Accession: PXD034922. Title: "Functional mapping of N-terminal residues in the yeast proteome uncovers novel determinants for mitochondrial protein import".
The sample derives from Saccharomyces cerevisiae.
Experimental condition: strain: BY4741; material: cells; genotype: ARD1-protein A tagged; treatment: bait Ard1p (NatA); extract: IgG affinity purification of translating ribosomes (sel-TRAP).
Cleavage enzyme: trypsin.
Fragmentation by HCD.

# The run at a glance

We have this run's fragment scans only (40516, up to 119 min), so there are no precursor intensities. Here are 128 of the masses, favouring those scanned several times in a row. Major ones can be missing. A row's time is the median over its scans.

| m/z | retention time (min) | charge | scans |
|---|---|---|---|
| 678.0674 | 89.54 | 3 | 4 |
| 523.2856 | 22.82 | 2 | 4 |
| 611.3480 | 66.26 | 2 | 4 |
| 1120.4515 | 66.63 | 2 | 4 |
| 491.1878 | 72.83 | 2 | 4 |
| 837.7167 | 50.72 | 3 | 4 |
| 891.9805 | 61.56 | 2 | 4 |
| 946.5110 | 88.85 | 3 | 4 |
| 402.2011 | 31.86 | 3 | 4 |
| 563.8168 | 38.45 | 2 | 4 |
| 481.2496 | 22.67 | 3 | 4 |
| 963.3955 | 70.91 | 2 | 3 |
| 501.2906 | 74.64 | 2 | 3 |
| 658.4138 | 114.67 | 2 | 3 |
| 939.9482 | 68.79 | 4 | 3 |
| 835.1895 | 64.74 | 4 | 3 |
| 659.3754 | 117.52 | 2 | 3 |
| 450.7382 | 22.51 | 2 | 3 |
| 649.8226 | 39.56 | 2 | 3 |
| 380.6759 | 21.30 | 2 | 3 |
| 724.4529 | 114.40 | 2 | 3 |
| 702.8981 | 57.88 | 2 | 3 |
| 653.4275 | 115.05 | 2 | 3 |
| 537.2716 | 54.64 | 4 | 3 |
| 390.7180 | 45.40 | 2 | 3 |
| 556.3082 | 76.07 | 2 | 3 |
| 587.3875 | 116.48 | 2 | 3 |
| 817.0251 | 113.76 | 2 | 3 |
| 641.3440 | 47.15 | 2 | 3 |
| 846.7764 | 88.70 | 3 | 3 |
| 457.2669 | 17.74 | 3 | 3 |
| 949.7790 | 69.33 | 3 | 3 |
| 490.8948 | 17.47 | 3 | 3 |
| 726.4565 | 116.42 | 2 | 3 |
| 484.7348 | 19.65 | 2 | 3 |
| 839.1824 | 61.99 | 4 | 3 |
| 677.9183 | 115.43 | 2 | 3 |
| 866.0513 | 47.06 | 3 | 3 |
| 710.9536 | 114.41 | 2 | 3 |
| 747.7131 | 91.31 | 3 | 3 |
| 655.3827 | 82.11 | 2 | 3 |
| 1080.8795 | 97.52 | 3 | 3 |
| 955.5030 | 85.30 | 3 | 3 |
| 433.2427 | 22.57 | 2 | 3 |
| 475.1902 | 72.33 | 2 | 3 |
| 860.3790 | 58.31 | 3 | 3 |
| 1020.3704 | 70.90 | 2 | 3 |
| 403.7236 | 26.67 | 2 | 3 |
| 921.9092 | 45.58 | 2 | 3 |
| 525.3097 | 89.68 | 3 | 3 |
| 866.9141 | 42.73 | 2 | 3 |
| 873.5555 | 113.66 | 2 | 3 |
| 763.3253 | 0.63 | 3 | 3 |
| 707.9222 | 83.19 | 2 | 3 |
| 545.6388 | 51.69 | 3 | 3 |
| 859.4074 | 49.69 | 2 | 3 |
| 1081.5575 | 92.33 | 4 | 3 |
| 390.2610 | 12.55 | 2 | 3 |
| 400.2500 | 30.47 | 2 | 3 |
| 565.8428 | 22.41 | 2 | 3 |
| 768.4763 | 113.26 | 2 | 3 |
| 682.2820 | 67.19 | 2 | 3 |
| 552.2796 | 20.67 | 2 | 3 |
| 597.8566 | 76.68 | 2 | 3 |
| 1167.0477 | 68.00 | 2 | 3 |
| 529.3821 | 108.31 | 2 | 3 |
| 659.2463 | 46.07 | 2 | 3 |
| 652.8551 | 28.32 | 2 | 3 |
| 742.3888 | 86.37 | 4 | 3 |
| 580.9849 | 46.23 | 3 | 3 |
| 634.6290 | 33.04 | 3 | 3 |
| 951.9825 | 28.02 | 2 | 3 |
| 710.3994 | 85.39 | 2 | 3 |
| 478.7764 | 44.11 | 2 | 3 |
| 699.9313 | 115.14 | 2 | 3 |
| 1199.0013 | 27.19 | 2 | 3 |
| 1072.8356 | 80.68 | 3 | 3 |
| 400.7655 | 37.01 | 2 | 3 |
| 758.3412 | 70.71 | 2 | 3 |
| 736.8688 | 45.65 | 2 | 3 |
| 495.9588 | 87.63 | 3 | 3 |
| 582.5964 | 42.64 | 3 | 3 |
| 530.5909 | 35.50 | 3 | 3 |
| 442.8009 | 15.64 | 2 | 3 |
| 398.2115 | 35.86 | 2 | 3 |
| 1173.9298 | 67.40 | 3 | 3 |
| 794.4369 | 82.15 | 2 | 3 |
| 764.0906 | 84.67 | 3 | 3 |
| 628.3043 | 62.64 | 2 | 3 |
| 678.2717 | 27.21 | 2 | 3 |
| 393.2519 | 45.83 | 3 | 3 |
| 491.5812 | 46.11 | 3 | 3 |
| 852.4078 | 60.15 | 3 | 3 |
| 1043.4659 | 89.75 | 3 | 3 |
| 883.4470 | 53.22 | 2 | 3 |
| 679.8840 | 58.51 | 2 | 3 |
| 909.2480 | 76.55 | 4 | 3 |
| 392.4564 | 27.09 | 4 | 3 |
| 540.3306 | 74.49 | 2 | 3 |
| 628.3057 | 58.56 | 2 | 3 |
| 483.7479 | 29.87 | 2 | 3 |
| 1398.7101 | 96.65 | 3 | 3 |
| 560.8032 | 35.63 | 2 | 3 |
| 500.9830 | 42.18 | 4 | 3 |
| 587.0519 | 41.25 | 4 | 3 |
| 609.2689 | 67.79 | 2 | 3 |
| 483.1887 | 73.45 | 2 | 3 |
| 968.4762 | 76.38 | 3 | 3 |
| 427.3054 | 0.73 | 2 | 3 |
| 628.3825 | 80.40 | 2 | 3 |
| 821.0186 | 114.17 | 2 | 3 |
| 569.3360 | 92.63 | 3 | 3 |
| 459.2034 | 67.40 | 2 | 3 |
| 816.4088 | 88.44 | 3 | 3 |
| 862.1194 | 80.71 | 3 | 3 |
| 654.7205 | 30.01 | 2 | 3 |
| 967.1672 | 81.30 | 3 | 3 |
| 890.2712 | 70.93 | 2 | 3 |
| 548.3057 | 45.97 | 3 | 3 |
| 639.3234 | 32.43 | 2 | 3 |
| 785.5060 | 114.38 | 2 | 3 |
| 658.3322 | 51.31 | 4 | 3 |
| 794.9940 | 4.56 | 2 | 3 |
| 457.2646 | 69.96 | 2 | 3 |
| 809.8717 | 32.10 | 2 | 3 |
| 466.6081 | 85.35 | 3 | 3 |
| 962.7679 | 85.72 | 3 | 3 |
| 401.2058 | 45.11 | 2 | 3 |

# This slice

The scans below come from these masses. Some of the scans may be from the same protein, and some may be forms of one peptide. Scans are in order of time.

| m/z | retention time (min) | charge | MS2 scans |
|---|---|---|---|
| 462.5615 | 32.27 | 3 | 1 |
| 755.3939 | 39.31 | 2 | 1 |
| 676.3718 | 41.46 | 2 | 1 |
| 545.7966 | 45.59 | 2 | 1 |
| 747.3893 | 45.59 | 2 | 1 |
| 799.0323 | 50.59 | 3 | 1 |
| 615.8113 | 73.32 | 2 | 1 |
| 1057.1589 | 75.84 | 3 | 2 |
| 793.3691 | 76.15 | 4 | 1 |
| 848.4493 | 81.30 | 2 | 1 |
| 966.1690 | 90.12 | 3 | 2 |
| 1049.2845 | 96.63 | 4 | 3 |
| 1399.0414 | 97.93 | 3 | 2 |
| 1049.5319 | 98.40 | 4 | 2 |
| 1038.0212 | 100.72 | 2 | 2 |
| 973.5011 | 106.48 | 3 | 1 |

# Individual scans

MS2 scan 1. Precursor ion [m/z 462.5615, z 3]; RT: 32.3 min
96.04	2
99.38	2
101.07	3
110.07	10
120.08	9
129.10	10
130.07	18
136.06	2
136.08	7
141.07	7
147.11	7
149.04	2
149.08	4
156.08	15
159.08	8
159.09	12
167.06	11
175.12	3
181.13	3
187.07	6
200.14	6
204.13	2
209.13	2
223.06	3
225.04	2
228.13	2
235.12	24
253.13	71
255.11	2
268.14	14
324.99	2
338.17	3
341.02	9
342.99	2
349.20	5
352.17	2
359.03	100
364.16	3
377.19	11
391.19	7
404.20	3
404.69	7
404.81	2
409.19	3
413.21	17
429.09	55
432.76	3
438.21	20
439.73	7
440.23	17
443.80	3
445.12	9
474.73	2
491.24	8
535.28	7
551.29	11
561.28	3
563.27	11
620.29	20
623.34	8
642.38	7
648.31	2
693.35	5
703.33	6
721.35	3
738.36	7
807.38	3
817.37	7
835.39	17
Peptide call: RGYWGTNLGQPH (99%)
From: Small ribosomal subunit protein uS5 (RPS2, P25443)
Matched peaks: 253.13 -> y2 | 235.12 -> y2-H2O | 620.29 -> b5 | 438.21 -> y4 | 835.39 -> b7 | 156.08 -> y1 | 159.09 -> Imm-W | 377.19 -> b3 | 551.29 -> y5 | 563.27 -> b4 | 110.07 -> Imm-H | 817.37 -> b7-H2O | 136.08 -> Imm-Y | 535.28 -> a4 | 703.33 -> b6-H2O | 693.35 -> a6 | 349.20 -> a3 | 101.07 -> Imm-Q | 721.35 -> b6 | 364.16 -> y3-NH3 | 409.19 -> b7-H2O(2+) | 648.31 -> y6-NH3 | 474.73 -> b8(2+) | 352.17 -> b6-H2O(2+)

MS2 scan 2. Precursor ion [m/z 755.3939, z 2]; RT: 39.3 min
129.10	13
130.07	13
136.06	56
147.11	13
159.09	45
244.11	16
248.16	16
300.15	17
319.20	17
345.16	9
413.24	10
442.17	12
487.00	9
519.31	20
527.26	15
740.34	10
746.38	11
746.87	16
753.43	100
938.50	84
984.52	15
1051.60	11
Peptide call: WGTNLGQPHSLATK (99%)
From: Small ribosomal subunit protein uS5 (RPS2, P25443)
Matched peaks: 753.43 -> y7 | 938.50 -> y9 | 159.09 -> Imm-W | 519.31 -> y5 | 319.20 -> y3 | 248.16 -> y2 | 244.11 -> b2 | 746.87 -> p-NH3(2+) | 147.11 -> y1 | 129.10 -> y1-H2O | 442.17 -> b4-NH3 | 1051.60 -> y10 | 746.38 -> p-H2O(2+) | 740.34 -> b7-NH3 | 345.16 -> b3

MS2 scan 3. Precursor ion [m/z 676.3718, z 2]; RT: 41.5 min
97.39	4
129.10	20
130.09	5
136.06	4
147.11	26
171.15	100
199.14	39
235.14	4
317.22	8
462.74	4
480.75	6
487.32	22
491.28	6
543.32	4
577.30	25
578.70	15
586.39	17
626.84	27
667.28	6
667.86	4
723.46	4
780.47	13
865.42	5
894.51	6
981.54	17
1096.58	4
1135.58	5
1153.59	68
Peptide call: VVGDSNGHVGLGIK (99%)
From: Small ribosomal subunit protein uS5 (RPS2, P25443)
Matched peaks: 171.15 -> a2 | 1153.59 -> y12 | 199.14 -> b2 | 626.84 -> y13(2+) | 147.11 -> y1 | 577.30 -> y12(2+) | 487.32 -> y5 | 129.10 -> y1-H2O | 981.54 -> y10 | 586.39 -> y6 | 780.47 -> y8 | 317.22 -> y3 | 894.51 -> y9 | 491.28 -> y10(2+) | 865.42 -> b9 | 130.09 -> y1-NH3 | 1135.58 -> y12-H2O | 723.46 -> y7 | 1096.58 -> y11 | 667.86 -> p-NH3(2+)

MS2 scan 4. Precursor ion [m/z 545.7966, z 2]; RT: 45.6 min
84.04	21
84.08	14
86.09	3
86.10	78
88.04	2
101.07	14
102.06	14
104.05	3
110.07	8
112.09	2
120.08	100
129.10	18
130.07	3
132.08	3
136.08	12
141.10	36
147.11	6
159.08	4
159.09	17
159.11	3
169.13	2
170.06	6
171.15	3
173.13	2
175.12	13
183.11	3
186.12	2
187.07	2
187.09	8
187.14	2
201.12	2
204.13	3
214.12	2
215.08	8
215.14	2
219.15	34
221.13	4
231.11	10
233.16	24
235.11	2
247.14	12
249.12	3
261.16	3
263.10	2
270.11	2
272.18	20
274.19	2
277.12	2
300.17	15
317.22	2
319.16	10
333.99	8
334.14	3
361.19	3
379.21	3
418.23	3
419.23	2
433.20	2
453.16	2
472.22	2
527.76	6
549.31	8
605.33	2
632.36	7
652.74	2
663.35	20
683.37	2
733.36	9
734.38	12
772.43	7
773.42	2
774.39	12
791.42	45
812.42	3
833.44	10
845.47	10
Peptide call: LWQNFQVR (60%)
From: SAGA complex/transcription factor TFIID complex subunit TAF12 (TAF12, Q03761), if the peptide is right
Matched peaks: 120.08 -> Imm-F | 86.10 -> Imm-L/I | 791.42 -> y6 | 84.04 -> Imm-Q-NH3 | 663.35 -> y5 | 272.18 -> a2 | 159.09 -> Imm-W | 300.17 -> b2 | 101.07 -> Imm-Q | 175.12 -> y1 | 774.39 -> y6-NH3 | 549.31 -> y4 | 112.09 -> Imm-R-NH3 | 274.19 -> y2

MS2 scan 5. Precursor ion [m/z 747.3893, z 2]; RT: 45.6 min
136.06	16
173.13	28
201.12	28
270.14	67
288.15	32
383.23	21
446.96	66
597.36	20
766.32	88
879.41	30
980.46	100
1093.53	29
Peptide call: ISSLLTISSNEDSK (90%)
From: Histone promoter control protein 2 (HPC2, Q01448)
Matched peaks: 980.46 -> y9 | 766.32 -> y7 | 270.14 -> b3-H2O | 288.15 -> b3 | 879.41 -> y8 | 1093.53 -> y10 | 201.12 -> b2 | 173.13 -> a2 | 383.23 -> b4-H2O | 597.36 -> b6-H2O

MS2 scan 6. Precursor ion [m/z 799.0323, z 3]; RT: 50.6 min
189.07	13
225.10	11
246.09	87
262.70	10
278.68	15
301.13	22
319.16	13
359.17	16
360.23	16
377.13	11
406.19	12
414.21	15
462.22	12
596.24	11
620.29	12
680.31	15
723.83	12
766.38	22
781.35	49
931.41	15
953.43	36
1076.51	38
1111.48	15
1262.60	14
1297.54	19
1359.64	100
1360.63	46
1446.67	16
Peptide call: MGGMLAGTTESPGEYFYQDGKR (90%)
From: Inosine-5'-monophosphate dehydrogenase 3 (IMD3, P50095) (or a close relative)
Matched peaks: 1359.64 -> y11 | 246.09 -> b3 | 1076.51 -> y8 | 953.43 -> y17(2+) | 766.38 -> y6 | 1446.67 -> y12 | 360.23 -> y3 | 359.17 -> int. GGML | 680.31 -> y11(2+) | 931.41 -> b10-H2O | 1262.60 -> y10 | 189.07 -> b2 | 723.83 -> y12(2+) | 377.13 -> b4

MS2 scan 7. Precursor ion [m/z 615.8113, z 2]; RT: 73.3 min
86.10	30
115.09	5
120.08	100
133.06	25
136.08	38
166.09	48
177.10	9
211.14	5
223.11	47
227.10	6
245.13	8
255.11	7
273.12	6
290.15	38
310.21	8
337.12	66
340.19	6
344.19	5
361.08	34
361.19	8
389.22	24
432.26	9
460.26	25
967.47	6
Peptide call: AAFVAIGNTYGF (90%)
From: Small ribosomal subunit protein uS5 (RPS2, P25443)
Matched peaks: 120.08 -> Imm-F | 166.09 -> y1 | 223.11 -> y2 | 290.15 -> b3 | 136.08 -> Imm-Y | 86.10 -> Imm-L/I | 460.26 -> b5 | 389.22 -> b4 | 432.26 -> a5 | 255.11 -> int. GNT-H2O | 273.12 -> int. GNT | 115.09 -> a2

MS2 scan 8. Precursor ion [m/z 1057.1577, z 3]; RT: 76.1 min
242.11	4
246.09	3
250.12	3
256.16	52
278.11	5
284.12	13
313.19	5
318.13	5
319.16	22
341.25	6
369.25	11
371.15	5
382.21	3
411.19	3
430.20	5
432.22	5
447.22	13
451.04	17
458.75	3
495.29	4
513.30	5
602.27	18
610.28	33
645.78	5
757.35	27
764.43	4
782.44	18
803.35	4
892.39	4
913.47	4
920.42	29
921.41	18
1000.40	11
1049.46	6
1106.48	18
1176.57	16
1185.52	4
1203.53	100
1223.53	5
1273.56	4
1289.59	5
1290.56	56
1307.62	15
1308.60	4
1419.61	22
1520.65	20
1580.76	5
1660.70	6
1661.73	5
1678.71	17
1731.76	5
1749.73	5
Peptide call: ALALGSSTVMMGGMLAGTTESPGEYFYQDGK (99%)
From: Inosine-5'-monophosphate dehydrogenase 3 (IMD3, P50095) (or a close relative)
Matched peaks: 1203.53 -> y10 | 1290.56 -> y11 | 256.16 -> b3 | 610.28 -> y5 | 920.42 -> y7 | 757.35 -> y6 | 1419.61 -> y12 | 319.16 -> y3 | 1520.65 -> y13 | 1106.48 -> y9 | 602.27 -> y10(2+) | 782.44 -> b9-H2O | 1678.71 -> y15 | 1176.57 -> b13 | 1307.62 -> b14 | 284.12 -> int. PGE | 447.22 -> y4 | 369.25 -> b4 | 1049.46 -> y8 | 1660.70 -> y15-H2O | 341.25 -> a4 | 430.20 -> y4-NH3 | 1289.59 -> b14-H2O | 1731.76 -> y16-H2O | 513.30 -> b6 | 371.15 -> int. ESPG | 645.78 -> y11(2+) | 242.11 -> int. SPG | 913.47 -> b10-H2O | 495.29 -> b6-H2O | 246.09 -> int. MGG

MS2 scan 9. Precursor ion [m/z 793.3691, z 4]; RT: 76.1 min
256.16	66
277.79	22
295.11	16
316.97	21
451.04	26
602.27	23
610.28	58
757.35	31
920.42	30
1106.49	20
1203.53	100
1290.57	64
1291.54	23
Peptide call: ALALGSSTVMMGGMLAGTTESPGEYFYQDGK isolated at M+1 (60%)
From: Inosine-5'-monophosphate dehydrogenase 3 (IMD3, P50095) (or a close relative), if the peptide is right
Matched peaks: 1203.53 -> y10 | 256.16 -> b3 | 1290.57 -> y11 | 610.28 -> y5 | 757.35 -> y6 | 920.42 -> y7 | 602.27 -> y10(2+) | 1106.49 -> y9

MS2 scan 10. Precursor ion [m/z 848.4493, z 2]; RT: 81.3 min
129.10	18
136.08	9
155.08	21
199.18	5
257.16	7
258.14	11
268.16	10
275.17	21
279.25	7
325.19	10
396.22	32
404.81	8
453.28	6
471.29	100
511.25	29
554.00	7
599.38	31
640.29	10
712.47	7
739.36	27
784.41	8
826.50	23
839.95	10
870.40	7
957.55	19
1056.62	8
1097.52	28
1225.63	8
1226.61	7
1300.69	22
Peptide call: PGLQDEVMNIKPVQK (90%)
From: Small ribosomal subunit protein uS5 (RPS2, P25443)
Matched peaks: 471.29 -> y4 | 396.22 -> b4 | 599.38 -> y5 | 511.25 -> b5 | 1097.52 -> b10 | 739.36 -> b7 | 826.50 -> y7 | 1300.69 -> y11 | 275.17 -> y2 | 155.08 -> b2 | 957.55 -> y8 | 129.10 -> y1-H2O | 258.14 -> y2-NH3 | 325.19 -> int. PVQ | 268.16 -> b3 | 839.95 -> p-NH3(2+) | 640.29 -> b6 | 1056.62 -> y9 | 1225.63 -> b11 | 257.16 -> y2-H2O | 712.47 -> y6 | 870.40 -> b8 | 453.28 -> y4-H2O

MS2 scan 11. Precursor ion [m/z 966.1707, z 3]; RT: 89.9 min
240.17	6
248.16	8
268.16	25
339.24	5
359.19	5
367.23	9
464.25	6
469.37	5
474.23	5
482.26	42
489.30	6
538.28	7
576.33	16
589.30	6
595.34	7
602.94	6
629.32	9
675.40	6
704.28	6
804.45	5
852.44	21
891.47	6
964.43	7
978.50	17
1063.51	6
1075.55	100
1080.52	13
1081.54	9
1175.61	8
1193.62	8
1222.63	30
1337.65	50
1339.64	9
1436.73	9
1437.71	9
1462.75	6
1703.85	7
Peptide call: GGLTYNDFLVLPGLVDFPSSEVSLQTK (99%)
From: Inosine-5'-monophosphate dehydrogenase 3 (IMD3, P50095)
Matched peaks: 1075.55 -> y10 | 1337.65 -> y12 | 482.26 -> int. PGLVD | 1222.63 -> y11 | 268.16 -> int. LPG | 852.44 -> y16(2+) | 978.50 -> y9 | 576.33 -> y5 | 1080.52 -> b10 | 629.32 -> int. PGLVDF | 1436.73 -> y13 | 367.23 -> int. VLPG | 1193.62 -> b11 | 248.16 -> y2 | 1175.61 -> b11-H2O | 538.28 -> y10(2+) | 1703.85 -> y16 | 964.43 -> b9-NH3 | 891.47 -> y8 | 704.28 -> b7-NH3 | 675.40 -> y6 | 489.30 -> y4 | 1063.51 -> b10-NH3 | 804.45 -> y7 | 474.23 -> b5-H2O | 359.19 -> y3-NH3

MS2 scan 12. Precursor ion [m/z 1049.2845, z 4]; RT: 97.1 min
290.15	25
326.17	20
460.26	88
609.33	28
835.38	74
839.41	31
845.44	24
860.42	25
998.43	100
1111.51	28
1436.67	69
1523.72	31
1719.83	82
Peptide call: AAFVAIGNTYGFLTPNLWAEQPLPVSPLDIYSDEASAQK (60%)
From: Small ribosomal subunit protein uS5 (RPS2, P25443), if the peptide is right
Matched peaks: 998.43 -> y9 | 460.26 -> b5 | 1719.83 -> y16 | 835.38 -> y8 | 1436.67 -> y13 | 1523.72 -> y14 | 1111.51 -> y10 | 860.42 -> y16(2+) | 290.15 -> b3 | 845.44 -> b9 | 326.17 -> int. PLD

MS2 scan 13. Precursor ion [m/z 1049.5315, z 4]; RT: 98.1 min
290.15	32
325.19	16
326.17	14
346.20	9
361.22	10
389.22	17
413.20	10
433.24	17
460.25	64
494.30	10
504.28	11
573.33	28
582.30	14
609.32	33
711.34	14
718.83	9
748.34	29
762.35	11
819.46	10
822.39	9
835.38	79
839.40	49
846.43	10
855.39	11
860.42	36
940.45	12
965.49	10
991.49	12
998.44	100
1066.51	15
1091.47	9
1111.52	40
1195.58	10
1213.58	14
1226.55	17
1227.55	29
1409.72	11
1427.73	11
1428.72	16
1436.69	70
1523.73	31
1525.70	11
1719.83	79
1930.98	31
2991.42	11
Compared with scan 7, this peptide measures about 2964.49 Da heavier. Shared peaks include that scan's b3, b4 and b5.
Peptide call: AAFVAIGN(+0.98)TYGFLTPNLWAEQPLPVSPLDIYSDEASAQK (95%)
From: Small ribosomal subunit protein uS5 (RPS2, P25443)
Matched peaks: 998.44 -> y9 | 1719.83 -> y16 | 835.38 -> y8 | 1436.69 -> y13 | 460.25 -> b5 | 1111.52 -> y10 | 860.42 -> y16(2+) | 609.32 -> int. PVSPLD | 290.15 -> b3 | 1523.73 -> y14 | 748.34 -> y7 | 573.33 -> b6 | 389.22 -> b4 | 433.24 -> y4 | 1226.55 -> y11 | 1428.72 -> b14 M+1 | 325.19 -> int. PNL | 1066.51 -> b11 | 326.17 -> int. PLD | 711.34 -> int. PNLWAE | 582.30 -> int. PNLWA | 1213.58 -> b12 | 991.49 -> b10-H2O | 1427.73 -> b14 | 1409.72 -> b14-H2O | 762.35 -> y14(2+) | 504.28 -> y5 | 1195.58 -> b12-H2O | 494.30 -> int. PLPVS | 413.20 -> int. SPLD | 846.43 -> b9 | 361.22 -> a4 | 965.49 -> y18(2+) | 346.20 -> y3

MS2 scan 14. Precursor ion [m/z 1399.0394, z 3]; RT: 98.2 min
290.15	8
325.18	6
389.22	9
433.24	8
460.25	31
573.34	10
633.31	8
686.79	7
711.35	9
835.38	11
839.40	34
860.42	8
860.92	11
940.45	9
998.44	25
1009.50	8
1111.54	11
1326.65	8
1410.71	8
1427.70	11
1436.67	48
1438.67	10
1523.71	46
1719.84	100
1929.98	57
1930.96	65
Same neutral mass as scan 13, in a different charge state and at about the same time. Recurring here: that scan's b14, y4, y8, y9, y13, y14, y16 and y16(2+).
Peptide call: AAFVAIGN(+0.98)TYGFLTPNLWAEQPLPVSPLDIYSDEASAQK (65%); or AAFVAIGNTYGFLTPNLWAEQPLPVSPLDIYSDEASAQK isolated at M+1 (15%)
The extra dalton could be deamidation or an isotope peak.
From: Small ribosomal subunit protein uS5 (RPS2, P25443), if the peptide is right
Matched peaks under the best match: 1719.84 -> y16 | 1929.98 -> y18 | 1436.67 -> y13 | 1523.71 -> y14 | 460.25 -> b5 | 998.44 -> y9 | 1427.70 -> b14 | 860.92 -> y16(2+) M+1 | 835.38 -> y8 | 1111.54 -> y10 | 573.34 -> b6 | 389.22 -> b4 | 633.31 -> y6 | 1410.71 -> b14-NH3 | 290.15 -> b3 | 1326.65 -> b13 | 433.24 -> y4 | 1009.50 -> b10 | 860.42 -> y16(2+) | 325.18 -> int. PNL

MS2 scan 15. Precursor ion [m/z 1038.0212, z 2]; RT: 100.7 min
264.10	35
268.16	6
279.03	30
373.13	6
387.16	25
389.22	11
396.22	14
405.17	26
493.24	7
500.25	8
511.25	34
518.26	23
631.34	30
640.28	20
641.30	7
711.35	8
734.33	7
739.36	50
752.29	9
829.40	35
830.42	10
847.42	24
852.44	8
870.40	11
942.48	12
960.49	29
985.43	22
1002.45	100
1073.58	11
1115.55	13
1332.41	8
Peptide call: EFQIIDTLLPGLQDEVMN (90%)
From: Small ribosomal subunit protein uS5 (RPS2, P25443)
Matched peaks: 1002.45 -> y9 | 829.40 -> b7-H2O | 264.10 -> y2 | 511.25 -> int. PGLQD | 631.34 -> b5 | 960.49 -> b8 | 405.17 -> b3 | 387.16 -> b3-H2O | 847.42 -> b7 | 518.26 -> b4 | 985.43 -> y9-NH3 | 396.22 -> int. PGLQ | 1115.55 -> y10 | 942.48 -> b8-H2O | 1073.58 -> b9 | 389.22 -> int. FQI | 500.25 -> b4-H2O | 373.13 -> int. QDE | 268.16 -> int. LPG

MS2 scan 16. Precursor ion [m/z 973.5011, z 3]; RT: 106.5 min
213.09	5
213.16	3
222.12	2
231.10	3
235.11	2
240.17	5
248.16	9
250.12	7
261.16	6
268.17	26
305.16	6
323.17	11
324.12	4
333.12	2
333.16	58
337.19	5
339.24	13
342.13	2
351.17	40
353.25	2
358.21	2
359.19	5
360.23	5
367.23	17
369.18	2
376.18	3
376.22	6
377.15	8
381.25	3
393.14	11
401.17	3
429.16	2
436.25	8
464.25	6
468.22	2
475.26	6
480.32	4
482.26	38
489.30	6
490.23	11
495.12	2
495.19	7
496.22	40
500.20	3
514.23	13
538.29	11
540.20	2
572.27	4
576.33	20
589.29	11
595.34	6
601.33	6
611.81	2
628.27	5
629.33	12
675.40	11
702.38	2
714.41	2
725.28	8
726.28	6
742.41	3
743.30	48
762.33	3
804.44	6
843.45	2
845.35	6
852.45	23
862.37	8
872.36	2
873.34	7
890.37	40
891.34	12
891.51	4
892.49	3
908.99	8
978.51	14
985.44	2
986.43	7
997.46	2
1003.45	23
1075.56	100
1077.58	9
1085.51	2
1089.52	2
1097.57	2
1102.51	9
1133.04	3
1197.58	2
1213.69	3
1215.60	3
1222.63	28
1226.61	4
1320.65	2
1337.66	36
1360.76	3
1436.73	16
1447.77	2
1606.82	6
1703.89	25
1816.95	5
Peptide call: not identified

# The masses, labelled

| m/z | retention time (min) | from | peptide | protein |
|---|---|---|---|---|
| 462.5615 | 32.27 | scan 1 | RGYWGTNLGQPH | RPS2 |
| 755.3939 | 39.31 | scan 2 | WGTNLGQPHSLATK | RPS2 |
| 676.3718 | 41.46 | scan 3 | VVGDSNGHVGLGIK | RPS2 |
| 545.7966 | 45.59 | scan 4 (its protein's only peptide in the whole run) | LWQNFQVR (uncertain) | TAF12, if the peptide is right (rests on one peptide) |
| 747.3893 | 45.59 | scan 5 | ISSLLTISSNEDSK | HPC2 |
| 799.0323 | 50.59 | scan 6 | MGGMLAGTTESPGEYFYQDGKR | IMD3 (or a close relative) |
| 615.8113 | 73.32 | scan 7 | AAFVAIGNTYGF | RPS2 |
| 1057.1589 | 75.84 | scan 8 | ALALGSSTVMMGGMLAGTTESPGEYFYQDGK | IMD3 (or a close relative) |
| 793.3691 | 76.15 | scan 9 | ALALGSSTVMMGGMLAGTTESPGEYFYQDGK isolated at M+1 (uncertain) | IMD3 (or a close relative), if the peptide is right |
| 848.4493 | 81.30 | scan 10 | PGLQDEVMNIKPVQK | RPS2 |
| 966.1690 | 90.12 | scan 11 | GGLTYNDFLVLPGLVDFPSSEVSLQTK | IMD3 |
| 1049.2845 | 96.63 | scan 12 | AAFVAIGNTYGFLTPNLWAEQPLPVSPLDIYSDEASAQK (uncertain) | RPS2, if the peptide is right |
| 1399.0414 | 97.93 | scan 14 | AAFVAIGN(+0.98)TYGFLTPNLWAEQPLPVSPLDIYSDEASAQK (uncertain) | RPS2, if the peptide is right |
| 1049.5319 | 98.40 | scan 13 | AAFVAIGN(+0.98)TYGFLTPNLWAEQPLPVSPLDIYSDEASAQK | RPS2 |
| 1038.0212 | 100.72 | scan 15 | EFQIIDTLLPGLQDEVMN | RPS2 |
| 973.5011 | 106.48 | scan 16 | unknown | - |

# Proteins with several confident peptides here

- Scans 1, 2, 3, 7, 10, 13 and 15: 7 peptides of Small ribosomal subunit protein uS5 (RPS2, P25443). These scans cover residues 65-88, 103-116, 141-157 and 213-251 of its 254 residues. Scans 12 and 14 may belong here too.
- Scans 6, 8 and 11: 3 peptides of Inosine-5'-monophosphate dehydrogenase 3 (IMD3, P50095). These scans cover residues 35-61 and 380-411 of its 523 residues. 2 of the peptides could also come from a close relative. Scan 9 may belong here too.